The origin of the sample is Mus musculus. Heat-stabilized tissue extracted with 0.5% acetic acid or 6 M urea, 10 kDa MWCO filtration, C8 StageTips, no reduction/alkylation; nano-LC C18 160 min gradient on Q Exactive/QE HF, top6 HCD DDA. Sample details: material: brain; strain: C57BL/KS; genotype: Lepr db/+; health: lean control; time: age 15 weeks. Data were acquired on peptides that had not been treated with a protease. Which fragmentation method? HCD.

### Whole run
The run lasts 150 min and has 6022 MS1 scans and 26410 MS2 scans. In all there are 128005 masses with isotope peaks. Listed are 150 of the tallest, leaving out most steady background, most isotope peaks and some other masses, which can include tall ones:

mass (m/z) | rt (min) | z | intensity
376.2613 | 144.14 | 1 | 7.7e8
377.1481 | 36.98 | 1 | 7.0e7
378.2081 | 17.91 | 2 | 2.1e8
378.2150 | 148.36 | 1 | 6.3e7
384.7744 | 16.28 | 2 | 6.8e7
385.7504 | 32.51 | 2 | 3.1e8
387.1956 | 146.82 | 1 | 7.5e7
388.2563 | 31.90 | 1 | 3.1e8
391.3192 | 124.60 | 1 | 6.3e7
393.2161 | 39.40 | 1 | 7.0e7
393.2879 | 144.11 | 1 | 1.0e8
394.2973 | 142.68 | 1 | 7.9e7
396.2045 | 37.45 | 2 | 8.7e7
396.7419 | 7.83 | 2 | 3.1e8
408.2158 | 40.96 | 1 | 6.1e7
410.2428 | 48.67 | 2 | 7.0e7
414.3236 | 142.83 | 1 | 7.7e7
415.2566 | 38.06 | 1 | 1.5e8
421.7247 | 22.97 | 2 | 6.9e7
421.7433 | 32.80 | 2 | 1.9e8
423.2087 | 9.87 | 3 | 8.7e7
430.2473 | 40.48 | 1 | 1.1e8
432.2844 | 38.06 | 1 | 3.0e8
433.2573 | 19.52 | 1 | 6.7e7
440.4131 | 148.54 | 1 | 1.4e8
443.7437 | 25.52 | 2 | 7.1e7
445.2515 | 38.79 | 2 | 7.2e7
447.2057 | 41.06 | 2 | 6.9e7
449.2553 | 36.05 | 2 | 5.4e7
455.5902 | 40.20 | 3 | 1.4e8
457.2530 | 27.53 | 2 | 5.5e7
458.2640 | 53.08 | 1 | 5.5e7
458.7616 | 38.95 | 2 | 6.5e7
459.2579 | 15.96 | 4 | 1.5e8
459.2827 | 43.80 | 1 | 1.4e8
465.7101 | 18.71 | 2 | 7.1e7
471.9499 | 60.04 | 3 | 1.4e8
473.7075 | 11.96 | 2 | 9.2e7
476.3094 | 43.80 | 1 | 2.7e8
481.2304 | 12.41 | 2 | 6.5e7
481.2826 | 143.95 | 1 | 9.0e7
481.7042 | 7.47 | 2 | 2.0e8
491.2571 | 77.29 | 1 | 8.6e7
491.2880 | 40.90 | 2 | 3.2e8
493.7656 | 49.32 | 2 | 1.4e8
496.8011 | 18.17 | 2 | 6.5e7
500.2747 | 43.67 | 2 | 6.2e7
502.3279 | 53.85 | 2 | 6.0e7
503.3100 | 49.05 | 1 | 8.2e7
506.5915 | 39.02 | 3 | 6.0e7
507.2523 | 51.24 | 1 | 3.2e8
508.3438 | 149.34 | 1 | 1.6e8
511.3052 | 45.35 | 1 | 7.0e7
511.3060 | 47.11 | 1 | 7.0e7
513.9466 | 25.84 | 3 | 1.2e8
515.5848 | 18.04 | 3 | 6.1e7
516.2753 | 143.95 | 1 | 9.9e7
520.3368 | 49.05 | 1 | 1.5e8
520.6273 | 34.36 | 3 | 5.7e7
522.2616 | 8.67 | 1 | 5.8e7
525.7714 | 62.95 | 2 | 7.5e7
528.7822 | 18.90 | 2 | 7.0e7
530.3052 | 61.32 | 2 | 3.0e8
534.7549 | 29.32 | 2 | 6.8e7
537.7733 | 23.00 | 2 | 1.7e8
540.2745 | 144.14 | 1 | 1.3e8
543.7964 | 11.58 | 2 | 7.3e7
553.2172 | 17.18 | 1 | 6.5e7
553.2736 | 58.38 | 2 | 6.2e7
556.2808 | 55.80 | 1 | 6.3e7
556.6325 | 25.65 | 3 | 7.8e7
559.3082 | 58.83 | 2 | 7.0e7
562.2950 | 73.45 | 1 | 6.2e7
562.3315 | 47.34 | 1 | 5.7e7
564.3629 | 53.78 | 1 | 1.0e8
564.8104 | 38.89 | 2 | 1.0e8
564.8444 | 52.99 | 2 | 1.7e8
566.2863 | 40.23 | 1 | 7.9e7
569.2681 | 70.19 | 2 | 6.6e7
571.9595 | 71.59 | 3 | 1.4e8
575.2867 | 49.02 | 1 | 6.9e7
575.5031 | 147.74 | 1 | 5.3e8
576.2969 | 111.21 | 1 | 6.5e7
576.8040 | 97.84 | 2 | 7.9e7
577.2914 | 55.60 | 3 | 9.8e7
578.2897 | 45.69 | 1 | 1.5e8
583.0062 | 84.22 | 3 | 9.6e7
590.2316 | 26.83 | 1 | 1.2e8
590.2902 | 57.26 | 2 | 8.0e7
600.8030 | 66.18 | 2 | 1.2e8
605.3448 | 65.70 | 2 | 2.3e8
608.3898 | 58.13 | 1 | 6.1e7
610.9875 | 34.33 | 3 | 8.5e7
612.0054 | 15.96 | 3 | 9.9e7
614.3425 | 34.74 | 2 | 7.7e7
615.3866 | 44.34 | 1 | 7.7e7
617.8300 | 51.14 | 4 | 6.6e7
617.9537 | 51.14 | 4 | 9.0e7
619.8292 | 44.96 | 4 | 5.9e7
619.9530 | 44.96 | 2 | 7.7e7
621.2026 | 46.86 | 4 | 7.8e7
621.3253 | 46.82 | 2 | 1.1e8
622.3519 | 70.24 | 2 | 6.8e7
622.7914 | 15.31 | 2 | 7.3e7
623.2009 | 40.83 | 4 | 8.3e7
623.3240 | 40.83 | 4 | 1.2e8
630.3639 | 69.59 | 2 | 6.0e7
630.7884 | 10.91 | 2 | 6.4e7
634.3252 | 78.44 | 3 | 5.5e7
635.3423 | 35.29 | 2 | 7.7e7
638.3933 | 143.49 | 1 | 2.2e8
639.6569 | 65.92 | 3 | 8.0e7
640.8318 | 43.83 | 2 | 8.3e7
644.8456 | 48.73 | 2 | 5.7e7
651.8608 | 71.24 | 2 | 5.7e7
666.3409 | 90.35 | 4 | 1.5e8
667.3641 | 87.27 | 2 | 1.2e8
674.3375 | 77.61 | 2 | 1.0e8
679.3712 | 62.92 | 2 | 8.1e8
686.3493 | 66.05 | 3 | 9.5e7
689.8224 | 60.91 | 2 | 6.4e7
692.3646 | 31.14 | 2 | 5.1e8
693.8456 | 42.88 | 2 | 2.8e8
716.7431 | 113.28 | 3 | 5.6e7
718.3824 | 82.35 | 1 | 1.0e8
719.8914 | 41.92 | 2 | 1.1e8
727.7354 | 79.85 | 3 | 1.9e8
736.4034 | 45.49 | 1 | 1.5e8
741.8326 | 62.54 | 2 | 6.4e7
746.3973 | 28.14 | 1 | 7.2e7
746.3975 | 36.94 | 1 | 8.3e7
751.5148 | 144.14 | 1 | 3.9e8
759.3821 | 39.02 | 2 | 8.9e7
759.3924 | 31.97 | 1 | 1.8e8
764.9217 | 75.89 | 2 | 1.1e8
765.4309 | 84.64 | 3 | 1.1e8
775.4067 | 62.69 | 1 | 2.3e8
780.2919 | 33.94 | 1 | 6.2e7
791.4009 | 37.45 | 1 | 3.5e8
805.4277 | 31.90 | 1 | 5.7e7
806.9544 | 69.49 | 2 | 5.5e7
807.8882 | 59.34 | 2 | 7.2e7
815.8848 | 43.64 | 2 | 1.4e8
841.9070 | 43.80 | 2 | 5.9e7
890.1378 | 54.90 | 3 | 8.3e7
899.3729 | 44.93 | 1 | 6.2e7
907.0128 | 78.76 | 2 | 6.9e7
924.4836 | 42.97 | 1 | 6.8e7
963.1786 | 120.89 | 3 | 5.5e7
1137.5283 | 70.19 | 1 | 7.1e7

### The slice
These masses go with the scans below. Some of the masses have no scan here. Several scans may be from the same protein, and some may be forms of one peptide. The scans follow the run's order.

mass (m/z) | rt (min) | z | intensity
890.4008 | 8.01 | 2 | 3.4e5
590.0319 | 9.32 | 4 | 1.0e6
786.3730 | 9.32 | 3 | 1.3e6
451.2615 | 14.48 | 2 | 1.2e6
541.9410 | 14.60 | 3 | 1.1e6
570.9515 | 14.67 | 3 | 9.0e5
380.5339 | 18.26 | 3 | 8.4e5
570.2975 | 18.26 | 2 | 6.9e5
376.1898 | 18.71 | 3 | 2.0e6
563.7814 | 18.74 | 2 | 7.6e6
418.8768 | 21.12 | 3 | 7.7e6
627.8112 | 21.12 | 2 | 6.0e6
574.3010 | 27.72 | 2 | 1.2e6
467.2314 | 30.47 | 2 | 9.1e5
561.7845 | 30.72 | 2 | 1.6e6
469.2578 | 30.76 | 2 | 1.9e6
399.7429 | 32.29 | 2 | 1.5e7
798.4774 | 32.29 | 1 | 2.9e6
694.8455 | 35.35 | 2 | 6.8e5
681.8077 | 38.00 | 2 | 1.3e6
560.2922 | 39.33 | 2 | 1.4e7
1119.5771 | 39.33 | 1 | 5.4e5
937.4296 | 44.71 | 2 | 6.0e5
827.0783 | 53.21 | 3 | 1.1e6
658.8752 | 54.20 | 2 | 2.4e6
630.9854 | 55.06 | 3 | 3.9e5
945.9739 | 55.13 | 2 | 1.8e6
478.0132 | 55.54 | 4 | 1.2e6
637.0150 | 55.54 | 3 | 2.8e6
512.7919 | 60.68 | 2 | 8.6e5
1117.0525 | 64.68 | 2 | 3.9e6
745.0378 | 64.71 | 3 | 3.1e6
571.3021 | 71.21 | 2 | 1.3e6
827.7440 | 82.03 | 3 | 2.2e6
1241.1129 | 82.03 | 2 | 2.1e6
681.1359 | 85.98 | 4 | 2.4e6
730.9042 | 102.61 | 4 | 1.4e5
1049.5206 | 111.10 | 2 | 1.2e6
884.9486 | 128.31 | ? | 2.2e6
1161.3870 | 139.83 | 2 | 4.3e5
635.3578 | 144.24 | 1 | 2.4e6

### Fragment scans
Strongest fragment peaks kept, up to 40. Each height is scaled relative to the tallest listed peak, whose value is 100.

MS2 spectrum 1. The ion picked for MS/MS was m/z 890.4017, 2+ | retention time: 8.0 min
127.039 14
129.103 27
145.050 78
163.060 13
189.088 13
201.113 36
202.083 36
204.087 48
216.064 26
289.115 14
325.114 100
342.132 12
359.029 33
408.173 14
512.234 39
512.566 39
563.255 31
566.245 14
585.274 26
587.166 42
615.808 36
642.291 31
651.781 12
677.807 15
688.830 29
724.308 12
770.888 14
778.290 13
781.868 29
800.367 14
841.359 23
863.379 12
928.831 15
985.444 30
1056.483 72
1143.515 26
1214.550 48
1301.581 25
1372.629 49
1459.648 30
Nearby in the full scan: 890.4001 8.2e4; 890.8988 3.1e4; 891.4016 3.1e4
Potential peptides:
* AGDRGQTNNAASASASNST (prob. 0.99)
Protein: Glycogen synthase kinase-3 beta (Gsk3b, Q9WV60)
Fragment annotation: 1056.483 (b11); 1372.629 (b15); 1214.550 (b13); 642.291 (b14-H2O++); 563.255 (b12-H2O++); 985.444 (b10); 1459.648 (b16); 585.274 (b6); 1143.515 (b12); 1301.581 (b14); 677.807 (b15-H2O++); 408.173 (y4); 289.115 (int. SNS); 800.367 (b8); 566.245 (y6); 189.088 (y2-H2O); 724.308 (y8)

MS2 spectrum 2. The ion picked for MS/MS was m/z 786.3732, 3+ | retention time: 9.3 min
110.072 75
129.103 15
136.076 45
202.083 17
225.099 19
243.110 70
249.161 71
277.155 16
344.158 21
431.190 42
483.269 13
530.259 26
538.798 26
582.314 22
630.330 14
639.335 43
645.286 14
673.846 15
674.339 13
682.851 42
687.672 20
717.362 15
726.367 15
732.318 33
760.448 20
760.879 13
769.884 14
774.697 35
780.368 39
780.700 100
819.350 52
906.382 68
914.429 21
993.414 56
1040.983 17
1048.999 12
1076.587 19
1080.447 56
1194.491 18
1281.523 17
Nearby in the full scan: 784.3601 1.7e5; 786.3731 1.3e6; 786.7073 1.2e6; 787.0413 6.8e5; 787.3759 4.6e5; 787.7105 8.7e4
Potential peptides:
* YIKRAQTTNSNSSSSSDVSTHS (prob. 0.99)
Protein: CLIP-associating protein 1 (Clasp1, Q80TV8)
Fragment annotation: 780.700 (precursor-NH3+++); 110.072 (imm(H)); 249.161 (a2); 243.110 (y2); 906.382 (y9); 1080.447 (y11); 993.414 (y10); 819.350 (y8); 136.076 (imm(Y)); 639.335 (b11++); 682.851 (b12++); 431.190 (y4); 780.368 (precursor-H2O+++); 732.318 (y7); 530.259 (y5); 538.798 (b9++); 582.314 (b10++); 914.429 (b17++); 344.158 (y3); 760.448 (b6); 1076.587 (b9); 225.099 (y2-H2O); 1194.491 (y12); 1040.983 (y20++); 202.083 (int. NS); 1281.523 (y13); 277.155 (b2); 717.362 (b13-H2O++); 673.846 (b12-H2O++); 726.367 (b13++); 769.884 (b14++); 630.330 (b11-H2O++); 645.286 (y6); 760.879 (b14-H2O++); 674.339 (b12-NH3++); 1048.999 (b20-H2O++)

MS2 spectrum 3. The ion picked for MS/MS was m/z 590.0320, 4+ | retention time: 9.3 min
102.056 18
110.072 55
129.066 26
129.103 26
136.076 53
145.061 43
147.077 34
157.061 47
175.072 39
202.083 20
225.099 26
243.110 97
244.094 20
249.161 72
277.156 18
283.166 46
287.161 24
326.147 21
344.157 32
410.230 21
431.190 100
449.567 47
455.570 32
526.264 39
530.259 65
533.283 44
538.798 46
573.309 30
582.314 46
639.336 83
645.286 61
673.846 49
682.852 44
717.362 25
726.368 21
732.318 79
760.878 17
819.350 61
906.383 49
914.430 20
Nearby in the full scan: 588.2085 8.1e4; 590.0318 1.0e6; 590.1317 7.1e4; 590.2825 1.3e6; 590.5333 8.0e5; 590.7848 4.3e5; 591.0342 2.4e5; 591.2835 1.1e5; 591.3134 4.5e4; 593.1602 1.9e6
Same neutral mass as scan 2, in a different charge state and at about the same time. Recurring here: scan 2's y2, y3, y4, y5, y6, y7, y8 and y9.
Potential peptides:
* YIKRAQTTNSNSSSSSDVSTHS (prob. 0.99)
Protein: CLIP-associating protein 1 (Clasp1, Q80TV8)
Fragment annotation: 431.190 (y4); 243.110 (y2); 639.336 (b11++); 732.318 (y7); 249.161 (a2); 530.259 (y5); 645.286 (y6); 819.350 (y8); 110.072 (imm(H)); 136.076 (imm(Y)); 673.846 (b12-H2O++); 906.383 (y9); 157.061 (int. SS-H2O); 538.798 (b9++); 582.314 (b10++); 682.852 (b12++); 175.072 (int. SS); 147.077 (int. SS-CO); 455.570 (b12+++); 344.157 (y3); 573.309 (b10-H2O++); 225.099 (y2-H2O); 717.362 (b13-H2O++); 726.368 (b13++); 326.147 (y3-H2O); 202.083 (int. NS); 914.430 (b17++); 277.156 (b2); 760.878 (b14-H2O++)

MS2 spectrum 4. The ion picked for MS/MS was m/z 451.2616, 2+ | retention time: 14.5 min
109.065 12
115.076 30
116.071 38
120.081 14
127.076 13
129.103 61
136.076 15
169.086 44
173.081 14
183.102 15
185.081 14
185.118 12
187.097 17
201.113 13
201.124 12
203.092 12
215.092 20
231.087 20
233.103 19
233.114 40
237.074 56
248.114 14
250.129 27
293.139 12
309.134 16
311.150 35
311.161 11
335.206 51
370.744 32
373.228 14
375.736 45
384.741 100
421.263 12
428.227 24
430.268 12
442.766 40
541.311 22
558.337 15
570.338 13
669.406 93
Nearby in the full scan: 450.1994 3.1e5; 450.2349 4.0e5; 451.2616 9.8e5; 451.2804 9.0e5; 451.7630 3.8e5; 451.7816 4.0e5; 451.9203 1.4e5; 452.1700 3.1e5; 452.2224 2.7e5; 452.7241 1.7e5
Potential peptides:
* VGRDLKVD (prob. 0.95)
Protein: Leukotriene A-4 hydrolase (Lta4h, P24527)
Fragment annotation: 384.741 (b7++); 669.406 (b6); 129.103 (a2); 335.206 (b6++); 375.736 (b7-H2O++); 233.114 (y2); 428.227 (b4); 541.311 (b5)

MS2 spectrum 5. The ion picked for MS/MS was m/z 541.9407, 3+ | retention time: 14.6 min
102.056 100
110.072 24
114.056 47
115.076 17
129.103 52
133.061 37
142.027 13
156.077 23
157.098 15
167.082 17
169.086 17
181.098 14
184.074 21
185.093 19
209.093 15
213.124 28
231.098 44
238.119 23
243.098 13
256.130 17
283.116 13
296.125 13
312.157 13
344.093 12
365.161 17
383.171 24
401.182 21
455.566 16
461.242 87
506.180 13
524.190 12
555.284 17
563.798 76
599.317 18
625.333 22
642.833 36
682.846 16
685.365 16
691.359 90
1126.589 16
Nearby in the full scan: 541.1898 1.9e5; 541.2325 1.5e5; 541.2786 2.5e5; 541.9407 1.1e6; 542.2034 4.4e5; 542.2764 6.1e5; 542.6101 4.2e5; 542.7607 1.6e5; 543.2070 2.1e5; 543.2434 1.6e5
Potential peptides:
* (+42.01)-AEPSAPESKHKSSLN (prob. 0.99)
Protein: Dolichyl-diphosphooligosaccharide--protein glycosyltransferase subunit STT3B (Stt3b, Q3TDQ1)
Fragment annotation: 102.056 (imm(E)); 691.359 (y13++); 461.242 (y13+++); 563.798 (y10++); 114.056 (b1); 133.061 (y1); 642.833 (y12++); 110.072 (imm(H)); 238.119 (int. PSA-H2O); 599.317 (y11++); 555.284 (y10-NH3++); 256.130 (int. PSA); 1126.589 (y10); 682.846 (y13-NH3++); 685.365 (y6); 243.098 (b2); 312.157 (a3)

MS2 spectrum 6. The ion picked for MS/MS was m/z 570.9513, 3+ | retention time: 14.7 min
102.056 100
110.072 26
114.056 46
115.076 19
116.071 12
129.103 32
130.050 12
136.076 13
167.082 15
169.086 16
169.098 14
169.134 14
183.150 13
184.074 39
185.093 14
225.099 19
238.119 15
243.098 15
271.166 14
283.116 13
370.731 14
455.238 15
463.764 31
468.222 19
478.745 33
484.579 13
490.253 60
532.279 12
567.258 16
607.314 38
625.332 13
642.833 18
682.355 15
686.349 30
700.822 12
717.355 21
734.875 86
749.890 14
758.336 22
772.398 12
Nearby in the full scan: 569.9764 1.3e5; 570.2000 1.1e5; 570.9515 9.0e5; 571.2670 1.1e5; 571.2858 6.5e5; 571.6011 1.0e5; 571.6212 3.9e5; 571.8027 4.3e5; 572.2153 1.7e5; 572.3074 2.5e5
Relative to scan 5, this peptide measures about 87.03 Da heavier. Recurring here: scan 5's b1 and b2. Shifted by that mass, divided by the ion's charge: that scan's y6 to 772.398 (y7 here), y10++ to 607.314 (y11++ here), y11++ to 642.833 (y12++ here), y12++ to 686.349 (y13++ here), y13++ to 734.875 (y14++ here).
Potential peptides:
* (+42.01)-AEPSAPESKHKSSLNS (prob. 0.90)
Protein: Dolichyl-diphosphooligosaccharide--protein glycosyltransferase subunit STT3B (Stt3b, Q3TDQ1)
Fragment annotation: 102.056 (imm(E)); 734.875 (y14++); 490.253 (y14+++); 114.056 (b1); 607.314 (y11++); 686.349 (y13++); 110.072 (imm(H)); 642.833 (y12++); 243.098 (b2); 772.398 (y7)

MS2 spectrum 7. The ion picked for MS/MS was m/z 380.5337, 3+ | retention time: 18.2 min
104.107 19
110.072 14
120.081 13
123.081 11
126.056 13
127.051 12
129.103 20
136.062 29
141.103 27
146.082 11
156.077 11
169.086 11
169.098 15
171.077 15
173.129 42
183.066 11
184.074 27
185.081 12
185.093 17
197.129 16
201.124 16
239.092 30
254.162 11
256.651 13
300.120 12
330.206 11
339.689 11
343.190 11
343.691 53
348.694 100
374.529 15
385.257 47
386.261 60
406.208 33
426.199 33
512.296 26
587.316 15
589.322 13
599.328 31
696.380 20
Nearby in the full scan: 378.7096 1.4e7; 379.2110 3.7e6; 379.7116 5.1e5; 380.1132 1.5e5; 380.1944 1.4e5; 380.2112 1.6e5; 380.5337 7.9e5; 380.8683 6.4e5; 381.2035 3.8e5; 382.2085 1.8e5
Potential peptides:
* QSLDPSHRIS (prob. 0.90)
Protein: Cholecystokinin (Cck, P09240)
Fragment annotation: 348.694 (y6++); 406.208 (y7++); 426.199 (b4-H2O); 599.328 (y5); 512.296 (y4); 696.380 (y6); 201.124 (y2-H2O); 374.529 (precursor-H2O+++); 110.072 (imm(H)); 256.651 (y4++); 300.120 (int. DPS); 339.689 (y6-H2O++)

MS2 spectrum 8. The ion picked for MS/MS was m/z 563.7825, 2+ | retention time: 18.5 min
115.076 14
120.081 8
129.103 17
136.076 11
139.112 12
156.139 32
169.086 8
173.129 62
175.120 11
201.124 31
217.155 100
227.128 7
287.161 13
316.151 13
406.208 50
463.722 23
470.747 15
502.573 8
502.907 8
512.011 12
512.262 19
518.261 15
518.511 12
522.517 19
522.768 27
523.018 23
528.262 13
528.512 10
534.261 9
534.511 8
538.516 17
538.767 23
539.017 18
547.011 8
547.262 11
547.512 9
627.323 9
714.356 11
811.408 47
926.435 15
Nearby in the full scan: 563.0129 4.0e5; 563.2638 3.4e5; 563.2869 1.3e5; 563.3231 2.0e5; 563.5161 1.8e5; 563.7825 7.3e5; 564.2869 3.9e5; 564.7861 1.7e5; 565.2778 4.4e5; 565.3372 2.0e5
Potential peptides:
* SLDPSHRISD (prob. 0.90)
Protein: Cholecystokinin (Cck, P09240)
Fragment annotation: 173.129 (a2); 406.208 (y7++); 811.408 (y7); 201.124 (b2); 463.722 (y8++); 926.435 (y8); 316.151 (b3); 714.356 (y6); 627.323 (y5)

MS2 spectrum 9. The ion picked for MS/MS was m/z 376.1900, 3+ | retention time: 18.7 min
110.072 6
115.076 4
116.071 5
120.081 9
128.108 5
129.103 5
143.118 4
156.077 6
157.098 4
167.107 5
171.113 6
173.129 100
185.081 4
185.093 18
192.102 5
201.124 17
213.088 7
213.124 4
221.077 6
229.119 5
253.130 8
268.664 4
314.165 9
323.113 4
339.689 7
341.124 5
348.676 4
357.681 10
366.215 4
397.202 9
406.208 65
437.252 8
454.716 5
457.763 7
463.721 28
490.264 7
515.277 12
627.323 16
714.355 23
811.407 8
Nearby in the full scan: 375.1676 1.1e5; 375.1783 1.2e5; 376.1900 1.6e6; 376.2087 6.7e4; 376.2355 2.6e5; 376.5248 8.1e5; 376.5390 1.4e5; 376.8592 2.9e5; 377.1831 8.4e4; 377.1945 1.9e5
Same neutral mass as scan 8, at another charge and at about the same time. Shared peaks include scan 8's b2, y5, y6, y7, y7++ and y8++.
Potential peptides:
* SLDPSHRISD (prob. 0.99)
Protein: Cholecystokinin (Cck, P09240)
Fragment annotation: 173.129 (a2); 406.208 (y7++); 463.721 (y8++); 714.355 (y6); 185.093 (int. PS); 201.124 (b2); 627.323 (y5); 357.681 (y6++); 397.202 (b7++); 314.165 (y5++); 811.407 (y7); 490.264 (y4); 213.088 (int. DP); 110.072 (imm(H)); 221.077 (y2); 229.119 (int. LD); 454.716 (y8-H2O++); 157.098 (int. PS-CO); 348.676 (y6-H2O++)

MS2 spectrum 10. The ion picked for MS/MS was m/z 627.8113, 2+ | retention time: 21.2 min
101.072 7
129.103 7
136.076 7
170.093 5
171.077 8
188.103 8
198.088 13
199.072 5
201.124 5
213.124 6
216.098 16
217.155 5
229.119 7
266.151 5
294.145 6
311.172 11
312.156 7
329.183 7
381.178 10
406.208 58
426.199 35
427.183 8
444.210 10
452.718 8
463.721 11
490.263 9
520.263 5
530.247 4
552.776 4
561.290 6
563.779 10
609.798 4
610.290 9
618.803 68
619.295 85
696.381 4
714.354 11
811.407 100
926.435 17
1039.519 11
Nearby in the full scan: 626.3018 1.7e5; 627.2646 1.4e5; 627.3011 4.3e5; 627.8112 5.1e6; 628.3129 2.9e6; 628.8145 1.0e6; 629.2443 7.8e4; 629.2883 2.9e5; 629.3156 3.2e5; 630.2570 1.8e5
Against scan 7, the neutral mass is about 115.03 Da heavier. Moved by the same mass, divided by the ion's charge: that scan's y5 to 714.354 (y6 here), y6 to 811.407 (y7 here), y6++ to 406.208 (y7++ here), y7++ to 463.721 (y8++ here).
Potential peptides:
* QSLDPSHRISD (prob. 0.99)
Protein: Cholecystokinin (Cck, P09240)
Fragment annotation: 811.407 (y7); 619.295 (precursor-NH3++); 618.803 (precursor-H2O++); 406.208 (y7++); 426.199 (b4-H2O); 926.435 (y8); 216.098 (b2); 198.088 (b2-H2O); 1039.519 (y9); 311.172 (b3-H2O); 463.721 (y8++); 714.354 (y6); 444.210 (b4); 563.779 (y10++); 610.290 (b6-H2O); 490.263 (y4); 188.103 (a2); 452.718 (b8-NH3++); 427.183 (b4-NH3); 312.156 (b3-NH3); 101.072 (a1); 229.119 (int. LD); 329.183 (b3); 561.290 (b10++); 199.072 (b2-NH3); 520.263 (y9++); 201.124 (int. SL); 552.776 (b10-NH3++)

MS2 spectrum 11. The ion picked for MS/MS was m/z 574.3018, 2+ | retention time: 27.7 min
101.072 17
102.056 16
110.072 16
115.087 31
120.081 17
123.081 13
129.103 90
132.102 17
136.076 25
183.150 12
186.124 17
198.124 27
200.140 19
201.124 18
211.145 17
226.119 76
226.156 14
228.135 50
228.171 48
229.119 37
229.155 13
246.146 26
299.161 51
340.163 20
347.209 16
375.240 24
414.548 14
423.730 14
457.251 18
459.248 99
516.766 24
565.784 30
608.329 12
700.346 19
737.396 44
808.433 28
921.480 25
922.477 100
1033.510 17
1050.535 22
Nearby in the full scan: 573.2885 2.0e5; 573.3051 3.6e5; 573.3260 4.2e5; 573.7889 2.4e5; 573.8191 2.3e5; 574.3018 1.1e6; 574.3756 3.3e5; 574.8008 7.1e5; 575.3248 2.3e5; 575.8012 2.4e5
Potential peptides:
* PQNASTFINR (prob. 0.90)
Protein: 4-aminobutyrate aminotransferase, mitochondrial (Abat, P61922)
Fragment annotation: 922.477 (y8); 226.119 (b2); 737.396 (y6); 565.784 (precursor-NH3++); 808.433 (y7); 198.124 (a2); 516.766 (y9-H2O++); 1050.535 (y9); 340.163 (b3); 1033.510 (y9-NH3); 101.072 (imm(Q)); 120.081 (imm(F))

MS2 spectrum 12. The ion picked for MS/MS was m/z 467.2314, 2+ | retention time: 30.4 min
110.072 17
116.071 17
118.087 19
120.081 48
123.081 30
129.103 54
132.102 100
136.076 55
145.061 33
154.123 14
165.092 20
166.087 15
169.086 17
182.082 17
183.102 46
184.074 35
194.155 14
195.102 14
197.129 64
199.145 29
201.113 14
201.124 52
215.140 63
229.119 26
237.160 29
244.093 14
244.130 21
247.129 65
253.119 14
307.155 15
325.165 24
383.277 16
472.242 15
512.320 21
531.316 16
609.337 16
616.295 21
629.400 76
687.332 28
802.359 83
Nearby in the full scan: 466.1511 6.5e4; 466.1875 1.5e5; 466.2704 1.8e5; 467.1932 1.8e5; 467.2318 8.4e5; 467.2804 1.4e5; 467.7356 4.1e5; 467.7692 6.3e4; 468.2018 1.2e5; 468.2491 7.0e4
Potential peptides:
* KDDLSGADI (prob. 0.99)
Protein: 26S proteasome regulatory subunit 4 (Psmc1, P62192)
Fragment annotation: 132.102 (y1); 802.359 (b8); 247.129 (y2); 687.332 (b7); 229.119 (y2-H2O); 616.295 (b6); 244.130 (b2); 472.242 (b4); 244.093 (int. GAD)

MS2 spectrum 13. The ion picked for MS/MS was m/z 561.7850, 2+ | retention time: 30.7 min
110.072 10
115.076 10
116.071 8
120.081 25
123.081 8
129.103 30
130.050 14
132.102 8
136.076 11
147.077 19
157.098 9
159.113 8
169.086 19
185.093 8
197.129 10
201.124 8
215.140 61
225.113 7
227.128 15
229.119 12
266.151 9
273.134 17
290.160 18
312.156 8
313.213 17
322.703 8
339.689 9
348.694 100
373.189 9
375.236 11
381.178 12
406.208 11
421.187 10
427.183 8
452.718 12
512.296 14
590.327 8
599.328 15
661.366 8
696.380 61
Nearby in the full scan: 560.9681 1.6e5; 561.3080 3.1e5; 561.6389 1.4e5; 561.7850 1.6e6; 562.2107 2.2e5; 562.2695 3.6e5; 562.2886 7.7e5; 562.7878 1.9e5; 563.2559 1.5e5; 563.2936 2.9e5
Relative to scan 7, the neutral mass is about 17.02 Da lighter. Shared peaks include scan 7's y4, y5, y6, y6++ and y7++.
Potential peptides:
* (-17.03)-QSLDPSHRIS (prob. 0.99)
Protein: Cholecystokinin (Cck, P09240)
Fragment annotation: 348.694 (y6++); 696.380 (y6); 599.328 (y5); 512.296 (y4); 452.718 (b8++); 229.119 (int. LD); 406.208 (y7++); 375.236 (y3); 110.072 (imm(H)); 157.098 (int. PS-CO); 339.689 (y6-H2O++); 312.156 (b3); 185.093 (int. PS); 201.124 (y2-H2O); 427.183 (b4)

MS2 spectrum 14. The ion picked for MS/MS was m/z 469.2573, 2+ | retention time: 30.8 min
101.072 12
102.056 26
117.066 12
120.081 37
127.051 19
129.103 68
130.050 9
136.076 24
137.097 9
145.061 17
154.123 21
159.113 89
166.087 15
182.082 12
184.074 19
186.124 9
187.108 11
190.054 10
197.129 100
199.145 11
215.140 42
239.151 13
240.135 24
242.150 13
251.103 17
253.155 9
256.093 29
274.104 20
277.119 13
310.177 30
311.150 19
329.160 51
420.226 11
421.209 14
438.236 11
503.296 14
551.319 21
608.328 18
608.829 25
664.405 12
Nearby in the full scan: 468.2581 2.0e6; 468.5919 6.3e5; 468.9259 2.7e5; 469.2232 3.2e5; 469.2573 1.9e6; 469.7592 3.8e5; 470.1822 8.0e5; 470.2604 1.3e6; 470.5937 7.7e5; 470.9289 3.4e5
Potential peptides:
* GSELIQKY (prob. 0.99)
Protein: 26S proteasome regulatory subunit 4 (Psmc1, P62192)
Fragment annotation: 310.177 (y2); 256.093 (b3-H2O); 102.056 (imm(E)); 136.076 (imm(Y)); 551.319 (y4); 274.104 (b3); 127.051 (b2-H2O); 145.061 (b2); 421.209 (y3-NH3); 117.066 (a2); 182.082 (y1); 664.405 (y5); 101.072 (imm(Q)); 438.236 (y3); 420.226 (y3-H2O)

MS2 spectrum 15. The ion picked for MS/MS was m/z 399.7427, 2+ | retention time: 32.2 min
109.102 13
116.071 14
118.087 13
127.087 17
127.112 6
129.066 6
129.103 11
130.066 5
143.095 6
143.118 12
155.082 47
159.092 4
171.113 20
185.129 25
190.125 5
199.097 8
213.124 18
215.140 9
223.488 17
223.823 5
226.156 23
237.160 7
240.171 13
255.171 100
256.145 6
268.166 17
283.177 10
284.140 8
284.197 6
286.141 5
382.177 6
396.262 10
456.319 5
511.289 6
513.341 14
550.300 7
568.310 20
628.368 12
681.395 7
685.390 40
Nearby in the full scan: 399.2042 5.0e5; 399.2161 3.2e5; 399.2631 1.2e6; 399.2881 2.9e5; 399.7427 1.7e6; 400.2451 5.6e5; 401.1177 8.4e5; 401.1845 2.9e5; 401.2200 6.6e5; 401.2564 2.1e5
Potential peptides:
* LGDGPKLV (prob. 0.99)
Protein: 26S proteasome regulatory subunit 4 (Psmc1, P62192)
Fragment annotation: 685.390 (y7); 568.310 (b6); 171.113 (b2); 513.341 (y5); 118.087 (y1); 628.368 (y6); 143.118 (a2); 283.177 (int. GPK); 396.262 (int. GPKL); 681.395 (b7); 550.300 (b6-H2O); 286.141 (b3); 456.319 (y4)

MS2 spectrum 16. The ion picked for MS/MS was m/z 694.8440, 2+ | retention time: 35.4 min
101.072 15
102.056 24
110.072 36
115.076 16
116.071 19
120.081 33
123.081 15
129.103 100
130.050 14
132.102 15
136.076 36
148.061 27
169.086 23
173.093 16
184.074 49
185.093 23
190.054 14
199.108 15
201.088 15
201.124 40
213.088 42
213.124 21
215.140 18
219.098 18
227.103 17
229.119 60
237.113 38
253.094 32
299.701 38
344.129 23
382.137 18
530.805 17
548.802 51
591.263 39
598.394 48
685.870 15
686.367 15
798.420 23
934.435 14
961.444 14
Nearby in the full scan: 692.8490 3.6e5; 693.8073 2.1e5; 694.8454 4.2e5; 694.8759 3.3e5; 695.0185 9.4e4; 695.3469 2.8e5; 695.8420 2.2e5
Potential peptides:
* PDMVNKIPSSTAE (prob. 0.90)
Protein: Glutamyl-tRNA(Gln) amidotransferase subunit C, mitochondrial (Gatc, Q8CBY0)
Fragment annotation: 213.088 (b2); 591.263 (y6); 148.061 (y1); 102.056 (imm(E)); 185.093 (a2); 344.129 (b3); 798.420 (b7); 219.098 (y2); 201.088 (y2-H2O); 130.050 (y1-H2O)

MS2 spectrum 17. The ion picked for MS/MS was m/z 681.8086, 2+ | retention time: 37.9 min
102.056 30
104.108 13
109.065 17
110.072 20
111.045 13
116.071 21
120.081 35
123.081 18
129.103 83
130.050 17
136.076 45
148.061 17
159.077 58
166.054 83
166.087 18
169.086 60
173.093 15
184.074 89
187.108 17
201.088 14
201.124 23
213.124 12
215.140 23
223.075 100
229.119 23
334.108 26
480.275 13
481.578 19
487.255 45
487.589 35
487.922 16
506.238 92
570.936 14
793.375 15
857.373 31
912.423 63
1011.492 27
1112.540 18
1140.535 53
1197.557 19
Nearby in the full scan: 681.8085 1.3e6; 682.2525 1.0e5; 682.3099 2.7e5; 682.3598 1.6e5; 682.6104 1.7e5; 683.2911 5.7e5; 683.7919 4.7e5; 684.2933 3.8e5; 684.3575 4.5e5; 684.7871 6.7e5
Potential peptides:
* (+42.01)-SYGRPPPDVEGM(+15.99) (prob. 0.99)
Protein: Serine/arginine-rich splicing factor 2 (Srsf2, Q62093)
Fragment annotation: 223.075 (y2); 506.238 (b4); 166.054 (y1); 912.423 (b8); 159.077 (y2-CH4SO); 1140.535 (b10); 136.076 (imm(Y)); 857.373 (y8); 102.056 (a1); 1011.492 (b9); 334.108 (y3-H2O); 229.119 (int. VE); 201.124 (int. VE-CO); 1197.557 (b11); 1112.540 (a10); 130.050 (b1); 793.375 (y8-CH4SO)

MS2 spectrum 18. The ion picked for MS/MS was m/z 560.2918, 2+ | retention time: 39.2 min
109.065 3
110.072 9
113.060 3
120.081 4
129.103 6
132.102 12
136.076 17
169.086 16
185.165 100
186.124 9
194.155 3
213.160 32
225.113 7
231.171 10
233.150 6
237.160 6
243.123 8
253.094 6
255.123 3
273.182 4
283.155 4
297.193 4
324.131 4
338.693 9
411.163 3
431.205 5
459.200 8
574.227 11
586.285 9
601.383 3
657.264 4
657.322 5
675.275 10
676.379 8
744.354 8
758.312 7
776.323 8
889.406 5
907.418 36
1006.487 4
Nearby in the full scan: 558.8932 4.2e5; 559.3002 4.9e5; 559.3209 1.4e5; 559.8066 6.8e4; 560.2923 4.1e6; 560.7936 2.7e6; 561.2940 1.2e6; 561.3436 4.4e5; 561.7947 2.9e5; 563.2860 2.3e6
Potential peptides:
* LVYSAHDTTL (prob. 0.99)
Protein: Lysosomal acid phosphatase (Acp2, P24638)
Fragment annotation: 185.165 (a2); 907.418 (y8); 213.160 (b2); 136.076 (imm(Y)); 132.102 (y1); 110.072 (imm(H)); 586.285 (y5); 744.354 (y7); 459.200 (int. YSAH); 233.150 (y2); 253.094 (int. HD); 889.406 (y8-H2O); 657.322 (y6); 1006.487 (y9); 324.131 (int. AHD); 411.163 (int. SAHD)

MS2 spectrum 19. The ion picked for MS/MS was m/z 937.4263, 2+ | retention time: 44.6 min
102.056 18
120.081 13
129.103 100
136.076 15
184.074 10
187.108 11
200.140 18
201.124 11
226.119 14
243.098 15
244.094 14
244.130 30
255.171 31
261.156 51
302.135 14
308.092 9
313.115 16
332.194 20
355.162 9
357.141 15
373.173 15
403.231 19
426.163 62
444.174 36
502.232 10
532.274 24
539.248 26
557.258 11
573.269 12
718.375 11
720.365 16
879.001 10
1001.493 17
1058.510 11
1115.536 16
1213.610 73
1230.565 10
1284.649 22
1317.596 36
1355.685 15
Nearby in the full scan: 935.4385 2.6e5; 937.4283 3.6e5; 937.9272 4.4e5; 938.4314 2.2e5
Potential peptides:
* (+42.01)-AENSLSDGGPADSVEAAKN (prob. 0.99)
Protein: Nucleosome assembly protein 1-like 4 (Nap1l4, Q78ZA7)
Fragment annotation: 426.163 (b4-H2O); 261.156 (y2); 1317.596 (y14); 444.174 (b4); 244.130 (y2-NH3); 539.248 (b5-H2O); 532.274 (y5); 332.194 (y3); 403.231 (y4); 102.056 (imm(E)); 200.140 (int. AK); 1001.493 (y10); 1115.536 (y12); 357.141 (b3); 373.173 (int. LSDG); 243.098 (b2); 302.135 (int. DSV); 226.119 (int. GPA); 244.094 (int. EN); 557.258 (b5); 187.108 (int. SV); 201.124 (int. SL); 718.375 (y7); 1058.510 (y11); 1230.565 (y13)

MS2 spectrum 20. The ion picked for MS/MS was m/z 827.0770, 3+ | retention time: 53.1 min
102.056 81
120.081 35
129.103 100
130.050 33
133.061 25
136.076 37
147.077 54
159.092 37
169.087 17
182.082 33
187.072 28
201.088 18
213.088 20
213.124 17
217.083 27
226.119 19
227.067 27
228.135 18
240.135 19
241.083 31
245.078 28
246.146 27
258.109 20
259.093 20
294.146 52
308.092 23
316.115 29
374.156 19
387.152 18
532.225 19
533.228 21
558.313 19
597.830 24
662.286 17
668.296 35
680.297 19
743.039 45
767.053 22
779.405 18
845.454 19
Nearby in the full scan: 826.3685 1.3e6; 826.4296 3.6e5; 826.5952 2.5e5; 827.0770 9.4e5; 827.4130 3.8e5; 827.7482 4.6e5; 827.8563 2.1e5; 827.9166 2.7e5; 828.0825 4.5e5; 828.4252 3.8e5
Potential peptides:
* (+42.01)-SDTAVADTRRLNSKPQDLTDAY (prob. 0.45)
* something unlisted (prob. 0.55)
Protein: Sorting nexin-12 (Snx12, O70493), if the peptide is right
Fragment annotation: 102.056 (a1); 136.076 (imm(Y)); 182.082 (y1); 130.050 (b1); 245.078 (b2); 227.067 (b2-H2O); 217.083 (a2); 779.405 (b14++)

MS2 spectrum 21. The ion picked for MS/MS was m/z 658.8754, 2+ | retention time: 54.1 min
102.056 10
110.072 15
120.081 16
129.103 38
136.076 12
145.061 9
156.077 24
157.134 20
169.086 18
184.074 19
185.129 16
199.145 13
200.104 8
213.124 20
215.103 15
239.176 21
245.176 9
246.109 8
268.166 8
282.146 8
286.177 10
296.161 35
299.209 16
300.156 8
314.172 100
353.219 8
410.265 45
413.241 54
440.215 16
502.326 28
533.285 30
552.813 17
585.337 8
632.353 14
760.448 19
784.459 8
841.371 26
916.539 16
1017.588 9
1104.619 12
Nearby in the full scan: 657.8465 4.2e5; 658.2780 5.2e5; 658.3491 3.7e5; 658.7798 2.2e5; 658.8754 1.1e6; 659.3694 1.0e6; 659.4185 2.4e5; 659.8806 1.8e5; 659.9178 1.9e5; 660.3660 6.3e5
Potential peptides:
* (+42.01)-AVSTGVKVPRNF (prob. 0.99)
Protein: Ubiquitin-conjugating enzyme E2 variant 2 (Ube2v2, Q9D2M8)
Fragment annotation: 533.285 (y4); 213.124 (b2); 760.448 (y6); 552.813 (y10++); 440.215 (b5-H2O); 185.129 (a2); 120.081 (imm(F)); 916.539 (y8); 632.353 (y5); 1104.619 (y10); 1017.588 (y9); 784.459 (b8); 282.146 (b3-H2O); 246.109 (int. STG); 300.156 (b3)

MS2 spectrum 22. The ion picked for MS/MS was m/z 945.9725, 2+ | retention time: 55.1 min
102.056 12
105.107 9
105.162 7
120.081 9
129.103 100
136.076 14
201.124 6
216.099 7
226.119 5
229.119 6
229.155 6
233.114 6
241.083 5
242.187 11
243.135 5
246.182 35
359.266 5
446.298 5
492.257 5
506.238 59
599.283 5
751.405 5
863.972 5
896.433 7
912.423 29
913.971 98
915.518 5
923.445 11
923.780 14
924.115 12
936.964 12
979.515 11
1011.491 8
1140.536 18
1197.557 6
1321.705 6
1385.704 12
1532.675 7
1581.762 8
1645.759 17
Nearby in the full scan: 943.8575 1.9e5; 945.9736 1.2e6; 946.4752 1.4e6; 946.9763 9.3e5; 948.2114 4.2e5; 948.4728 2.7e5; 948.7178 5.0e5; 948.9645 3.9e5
Relative to scan 17, the neutral mass is about 528.33 Da heavier. Shared peaks include scan 17's b4, b8, b9, b10 and b11. Shifted by that mass: scan 17's y2 to 751.405 (y7 here), y8 to 1385.704 (y13 here).
Potential peptides:
* (+42.01)-SYGRPPPDVEGM(+15.99)TSLKV (prob. 0.99)
Protein: Serine/arginine-rich splicing factor 2 (Srsf2, Q62093)
Fragment annotation: 913.971 (precursor-CH4SO++); 506.238 (b4); 246.182 (y2); 912.423 (b8); 1140.536 (b10); 1645.759 (b15); 136.076 (imm(Y)); 936.964 (precursor-H2O++); 102.056 (a1); 1385.704 (y13); 979.515 (y9); 242.187 (int. LK); 1011.491 (b9); 1581.762 (b15-CH4SO); 1532.675 (b14); 201.124 (int. SL); 1197.557 (b11); 229.155 (y2-NH3); 1321.705 (y13-CH4SO); 229.119 (int. VE); 446.298 (y4); 915.518 (y9-CH4SO); 751.405 (y7); 359.266 (y3); 599.283 (b11++)

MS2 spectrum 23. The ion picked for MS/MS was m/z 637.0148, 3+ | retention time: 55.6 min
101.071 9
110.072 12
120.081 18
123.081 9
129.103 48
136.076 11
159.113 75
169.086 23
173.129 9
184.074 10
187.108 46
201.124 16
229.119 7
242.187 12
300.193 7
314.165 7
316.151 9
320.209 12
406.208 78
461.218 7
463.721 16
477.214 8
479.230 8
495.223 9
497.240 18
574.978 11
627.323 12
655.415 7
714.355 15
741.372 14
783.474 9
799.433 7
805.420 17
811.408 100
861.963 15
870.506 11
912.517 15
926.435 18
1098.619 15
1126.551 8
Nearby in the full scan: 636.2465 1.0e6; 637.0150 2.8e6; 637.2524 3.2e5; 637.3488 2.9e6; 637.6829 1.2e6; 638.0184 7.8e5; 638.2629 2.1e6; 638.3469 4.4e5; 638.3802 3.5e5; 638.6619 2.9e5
Against scan 10, the neutral mass is about 654.41 Da heavier. Shared peaks include scan 10's y6, y7, y7++, y8 and y8++. Moved by the same mass: scan 10's b2 to 870.506 (b8 here), b4 to 1098.619 (b10 here).
Potential peptides:
* SVLKNLQSLDPSHRISD (prob. 0.99)
Protein: Cholecystokinin (Cck, P09240)
Fragment annotation: 811.408 (y7); 406.208 (y7++); 159.113 (a2); 187.108 (b2); 926.435 (y8); 805.420 (y14++); 201.124 (int. SL); 463.721 (y8++); 1098.619 (b10); 714.355 (y6); 861.963 (y15++); 741.372 (y13++); 242.187 (int. LK); 627.323 (y5); 110.072 (imm(H)); 870.506 (b8); 574.978 (y15+++); 173.129 (int. SL-CO); 101.071 (imm(Q)); 316.151 (y3-H2O); 783.474 (b7); 1126.551 (y10); 655.415 (b6); 300.193 (b3); 229.119 (int. LD); 314.165 (y5++)

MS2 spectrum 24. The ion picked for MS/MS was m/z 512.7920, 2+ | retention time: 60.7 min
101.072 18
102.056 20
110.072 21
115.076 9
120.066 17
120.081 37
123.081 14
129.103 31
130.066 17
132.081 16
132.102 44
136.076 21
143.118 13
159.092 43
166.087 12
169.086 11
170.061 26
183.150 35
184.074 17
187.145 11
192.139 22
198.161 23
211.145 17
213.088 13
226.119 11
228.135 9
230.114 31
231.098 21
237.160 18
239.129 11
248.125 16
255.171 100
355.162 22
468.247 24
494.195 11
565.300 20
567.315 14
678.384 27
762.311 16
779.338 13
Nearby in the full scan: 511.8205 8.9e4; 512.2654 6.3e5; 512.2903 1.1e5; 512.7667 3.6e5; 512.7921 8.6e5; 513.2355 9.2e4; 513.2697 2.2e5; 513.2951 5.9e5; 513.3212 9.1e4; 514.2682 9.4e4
Potential peptides:
* PLPGAELVQT (prob. 0.90)
Fragment annotation: 183.150 (a2); 230.114 (y2-H2O); 678.384 (b7); 468.247 (int. PGAEL); 355.162 (int. PGAE); 231.098 (y2-NH3); 565.300 (b6); 102.056 (y1-H2O); 101.072 (imm(Q)); 120.066 (y1); 211.145 (b2); 248.125 (y2); 567.315 (int. PGAELV); 226.119 (int. PGA)

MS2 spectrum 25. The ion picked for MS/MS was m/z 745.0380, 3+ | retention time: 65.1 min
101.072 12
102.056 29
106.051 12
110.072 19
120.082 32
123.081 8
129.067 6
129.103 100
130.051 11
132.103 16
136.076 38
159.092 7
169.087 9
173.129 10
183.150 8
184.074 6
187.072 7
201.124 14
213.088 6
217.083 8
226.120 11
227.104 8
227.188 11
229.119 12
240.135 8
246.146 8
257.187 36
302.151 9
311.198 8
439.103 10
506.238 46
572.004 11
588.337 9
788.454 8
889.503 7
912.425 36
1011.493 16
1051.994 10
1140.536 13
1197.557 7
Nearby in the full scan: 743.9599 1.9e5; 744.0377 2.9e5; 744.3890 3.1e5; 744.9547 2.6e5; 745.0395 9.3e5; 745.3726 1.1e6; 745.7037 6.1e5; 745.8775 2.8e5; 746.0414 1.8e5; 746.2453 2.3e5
Relative to scan 22, the neutral mass is about 342.16 Da heavier. Shared peaks include that scan's b4, b8, b9, b10 and b11. Shifted by that mass: scan 22's y2 to 588.337 (y5 here), y4 to 788.454 (y7 here).
Potential peptides:
* (+42.01)-SYGRPPPDVEGM(+15.99)TSLKVDNL (prob. 0.99)
Protein: Serine/arginine-rich splicing factor 2 (Srsf2, Q62093)
Fragment annotation: 506.238 (b4); 136.076 (imm(Y)); 912.425 (b8); 102.056 (a1); 1011.493 (b9); 132.103 (y1); 201.124 (int. SL); 1140.536 (b10); 229.119 (y2-NH3); 130.051 (b1); 173.129 (int. SL-CO); 588.337 (y5); 302.151 (b5++); 788.454 (y7); 246.146 (y2); 889.503 (y8); 187.072 (int. EG); 1197.557 (b11); 213.088 (int. PD)

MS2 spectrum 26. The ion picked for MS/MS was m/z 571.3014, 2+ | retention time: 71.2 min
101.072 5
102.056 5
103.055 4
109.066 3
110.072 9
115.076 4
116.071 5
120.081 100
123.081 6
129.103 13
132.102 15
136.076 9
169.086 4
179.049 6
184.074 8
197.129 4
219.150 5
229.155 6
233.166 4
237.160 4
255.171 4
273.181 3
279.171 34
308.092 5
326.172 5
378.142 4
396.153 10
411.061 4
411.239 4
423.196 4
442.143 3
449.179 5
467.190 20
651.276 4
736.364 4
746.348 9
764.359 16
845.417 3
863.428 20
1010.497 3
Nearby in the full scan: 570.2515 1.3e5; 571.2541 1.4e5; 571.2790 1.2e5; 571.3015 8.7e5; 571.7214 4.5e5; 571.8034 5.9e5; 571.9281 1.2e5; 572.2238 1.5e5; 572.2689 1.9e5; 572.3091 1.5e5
Potential peptides:
* EEHAPSIVFI (prob. 0.99)
Protein: 26S proteasome regulatory subunit 4 (Psmc1, P62192)
Fragment annotation: 120.081 (imm(F)); 279.171 (y2); 863.428 (b8); 467.190 (b4); 764.359 (b7); 132.102 (y1); 396.153 (b3); 110.072 (imm(H)); 746.348 (b7-H2O); 449.179 (b4-H2O); 102.056 (a1); 651.276 (b6); 378.142 (b3-H2O); 736.364 (a7); 845.417 (b8-H2O); 1010.497 (b9)

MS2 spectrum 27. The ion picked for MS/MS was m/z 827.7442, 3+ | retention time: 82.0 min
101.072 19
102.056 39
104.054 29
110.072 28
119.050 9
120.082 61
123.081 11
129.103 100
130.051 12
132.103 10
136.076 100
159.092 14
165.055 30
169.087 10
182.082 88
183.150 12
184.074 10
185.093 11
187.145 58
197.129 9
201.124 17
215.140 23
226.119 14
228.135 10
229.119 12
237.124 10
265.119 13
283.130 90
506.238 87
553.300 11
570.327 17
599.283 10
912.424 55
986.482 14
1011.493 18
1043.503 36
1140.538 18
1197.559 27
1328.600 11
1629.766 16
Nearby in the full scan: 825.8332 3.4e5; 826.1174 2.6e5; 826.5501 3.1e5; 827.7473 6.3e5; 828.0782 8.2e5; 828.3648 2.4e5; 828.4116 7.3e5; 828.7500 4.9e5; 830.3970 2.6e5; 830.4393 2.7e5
Relative to scan 25, the neutral mass is about 248.12 Da heavier. The peaks in common include that scan's b1, b4, b8, b9, b10 and b11.
Potential peptides:
* (+42.01)-SYGRPPPDVEGMTSLKVDNLTY (prob. 0.99)
Protein: Serine/arginine-rich splicing factor 2 (Srsf2, Q62093)
Fragment annotation: 136.076 (imm(Y)); 283.130 (y2); 182.082 (y1); 506.238 (b4); 187.145 (int. LT-CO); 912.424 (b8); 102.056 (a1); 1043.503 (b19++); 104.054 (imm(M)); 1197.559 (b11); 215.140 (int. LT); 1011.493 (b9); 1140.538 (b10); 201.124 (int. SL); 1629.766 (b15); 986.482 (b18++); 265.119 (a2); 130.051 (b1); 229.119 (int. VE); 1328.600 (b12); 228.135 (int. NL); 599.283 (b11++); 197.129 (int. LT-H2O)

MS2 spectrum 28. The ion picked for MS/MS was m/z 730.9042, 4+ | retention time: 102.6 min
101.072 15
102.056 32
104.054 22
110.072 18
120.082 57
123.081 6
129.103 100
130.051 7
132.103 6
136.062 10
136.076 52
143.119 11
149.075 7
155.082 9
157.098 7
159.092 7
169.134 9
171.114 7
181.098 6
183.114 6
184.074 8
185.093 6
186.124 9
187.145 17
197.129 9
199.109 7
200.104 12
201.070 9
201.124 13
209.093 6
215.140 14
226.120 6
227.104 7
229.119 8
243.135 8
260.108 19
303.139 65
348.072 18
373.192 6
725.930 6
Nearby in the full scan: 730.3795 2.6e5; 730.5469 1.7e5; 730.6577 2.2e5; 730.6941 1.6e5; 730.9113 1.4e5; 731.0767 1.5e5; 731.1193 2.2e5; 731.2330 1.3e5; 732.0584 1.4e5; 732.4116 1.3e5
Potential peptides: unassigned

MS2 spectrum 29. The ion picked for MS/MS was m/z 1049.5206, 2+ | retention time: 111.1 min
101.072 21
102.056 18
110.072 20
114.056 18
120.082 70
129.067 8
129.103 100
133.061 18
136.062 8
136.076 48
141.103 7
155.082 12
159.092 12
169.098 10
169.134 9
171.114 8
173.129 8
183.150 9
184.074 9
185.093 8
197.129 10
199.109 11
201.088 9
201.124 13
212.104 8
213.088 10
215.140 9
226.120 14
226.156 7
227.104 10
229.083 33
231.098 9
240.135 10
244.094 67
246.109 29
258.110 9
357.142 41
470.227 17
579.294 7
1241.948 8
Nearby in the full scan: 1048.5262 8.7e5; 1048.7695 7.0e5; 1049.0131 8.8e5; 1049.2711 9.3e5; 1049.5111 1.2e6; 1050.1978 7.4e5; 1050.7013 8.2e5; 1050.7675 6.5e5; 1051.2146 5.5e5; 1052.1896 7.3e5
Potential peptides: unknown

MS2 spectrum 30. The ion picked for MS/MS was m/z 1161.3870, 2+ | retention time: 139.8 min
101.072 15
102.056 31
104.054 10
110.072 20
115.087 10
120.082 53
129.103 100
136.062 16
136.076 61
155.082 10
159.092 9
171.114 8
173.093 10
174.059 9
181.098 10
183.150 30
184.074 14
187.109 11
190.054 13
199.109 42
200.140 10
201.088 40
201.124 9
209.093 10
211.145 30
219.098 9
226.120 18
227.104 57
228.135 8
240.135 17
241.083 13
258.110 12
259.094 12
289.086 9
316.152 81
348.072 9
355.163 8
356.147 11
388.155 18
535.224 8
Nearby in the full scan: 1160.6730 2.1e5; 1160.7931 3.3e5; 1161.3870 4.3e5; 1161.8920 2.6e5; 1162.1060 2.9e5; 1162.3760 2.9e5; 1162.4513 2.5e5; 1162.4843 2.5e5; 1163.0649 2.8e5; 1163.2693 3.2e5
Potential peptides: unidentified

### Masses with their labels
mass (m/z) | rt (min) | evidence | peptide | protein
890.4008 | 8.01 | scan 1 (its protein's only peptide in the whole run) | AGDRGQTNNAASASASNST | Gsk3b (rests on one peptide)
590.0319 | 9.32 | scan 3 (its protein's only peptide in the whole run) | YIKRAQTTNSNSSSSSDVSTHS | Clasp1 (rests on one peptide)
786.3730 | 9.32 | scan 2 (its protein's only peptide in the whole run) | YIKRAQTTNSNSSSSSDVSTHS | Clasp1 (rests on one peptide)
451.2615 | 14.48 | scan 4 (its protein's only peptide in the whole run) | VGRDLKVD | Lta4h (rests on one peptide)
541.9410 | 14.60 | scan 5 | (+42.01)-AEPSAPESKHKSSLN | Stt3b
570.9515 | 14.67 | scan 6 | (+42.01)-AEPSAPESKHKSSLNS | Stt3b
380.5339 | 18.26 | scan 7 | QSLDPSHRIS | Cck
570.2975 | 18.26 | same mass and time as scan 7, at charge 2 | QSLDPSHRIS | Cck
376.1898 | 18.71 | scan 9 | SLDPSHRISD | Cck
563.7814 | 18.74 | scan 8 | SLDPSHRISD | Cck
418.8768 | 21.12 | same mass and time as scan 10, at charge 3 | QSLDPSHRISD | Cck
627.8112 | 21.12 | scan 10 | QSLDPSHRISD | Cck
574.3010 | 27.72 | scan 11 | PQNASTFINR | Abat
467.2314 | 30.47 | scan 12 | KDDLSGADI | Psmc1
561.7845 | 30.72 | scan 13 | (-17.03)-QSLDPSHRIS | Cck
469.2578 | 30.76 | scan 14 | GSELIQKY | Psmc1
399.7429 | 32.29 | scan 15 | LGDGPKLV | Psmc1
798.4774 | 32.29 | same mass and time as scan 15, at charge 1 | LGDGPKLV | Psmc1
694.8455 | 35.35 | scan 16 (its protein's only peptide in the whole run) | PDMVNKIPSSTAE | Gatc (rests on one peptide)
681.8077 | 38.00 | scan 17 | (+42.01)-SYGRPPPDVEGM(+15.99) | Srsf2
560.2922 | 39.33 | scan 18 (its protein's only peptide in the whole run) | LVYSAHDTTL | Acp2 (rests on one peptide)
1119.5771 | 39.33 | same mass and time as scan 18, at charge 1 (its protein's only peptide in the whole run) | LVYSAHDTTL | Acp2 (rests on one peptide)
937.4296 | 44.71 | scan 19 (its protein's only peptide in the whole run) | (+42.01)-AENSLSDGGPADSVEAAKN | Nap1l4 (rests on one peptide)
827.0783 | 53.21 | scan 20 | (+42.01)-SDTAVADTRRLNSKPQDLTDAY (only a guess) | Snx12, if the peptide is right
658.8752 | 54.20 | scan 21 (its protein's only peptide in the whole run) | (+42.01)-AVSTGVKVPRNF | Ube2v2 (rests on one peptide)
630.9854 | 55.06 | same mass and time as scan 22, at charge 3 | (+42.01)-SYGRPPPDVEGM(+15.99)TSLKV | Srsf2
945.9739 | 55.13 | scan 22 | (+42.01)-SYGRPPPDVEGM(+15.99)TSLKV | Srsf2
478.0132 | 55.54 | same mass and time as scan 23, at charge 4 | SVLKNLQSLDPSHRISD | Cck
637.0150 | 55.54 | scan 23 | SVLKNLQSLDPSHRISD | Cck
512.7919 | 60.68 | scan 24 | PLPGAELVQT | -
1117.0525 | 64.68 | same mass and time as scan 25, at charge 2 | (+42.01)-SYGRPPPDVEGM(+15.99)TSLKVDNL | Srsf2
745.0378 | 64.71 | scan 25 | (+42.01)-SYGRPPPDVEGM(+15.99)TSLKVDNL | Srsf2
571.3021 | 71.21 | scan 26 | EEHAPSIVFI | Psmc1
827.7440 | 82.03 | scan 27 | (+42.01)-SYGRPPPDVEGMTSLKVDNLTY | Srsf2
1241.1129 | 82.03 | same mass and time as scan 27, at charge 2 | (+42.01)-SYGRPPPDVEGMTSLKVDNLTY | Srsf2
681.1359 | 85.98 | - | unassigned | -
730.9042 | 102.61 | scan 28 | unassigned | -
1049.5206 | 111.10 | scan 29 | unassigned | -
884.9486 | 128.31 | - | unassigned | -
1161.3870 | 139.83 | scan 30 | unassigned | -
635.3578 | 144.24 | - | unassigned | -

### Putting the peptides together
- Scans 5 and 6: 2 peptides of Dolichyl-diphosphooligosaccharide--protein glycosyltransferase subunit STT3B (Stt3b, Q3TDQ1). These scans cover residues 2-17 of its 823 residues.
- Scans 7, 8, 9, 10, 13 and 23: 4 peptides of Cholecystokinin (Cck, P09240). These scans cover residues 78-94 of its 115 residues.
- Scans 12, 14, 15 and 26: 4 peptides of 26S proteasome regulatory subunit 4 (Psmc1, P62192). These scans cover residues 252-267, 275-284 and 387-395 of its 440 residues.
- Scans 17, 22, 25 and 27: 4 peptides of Serine/arginine-rich splicing factor 2 (Srsf2, Q62093). These scans cover residues 2-23 of its 221 residues.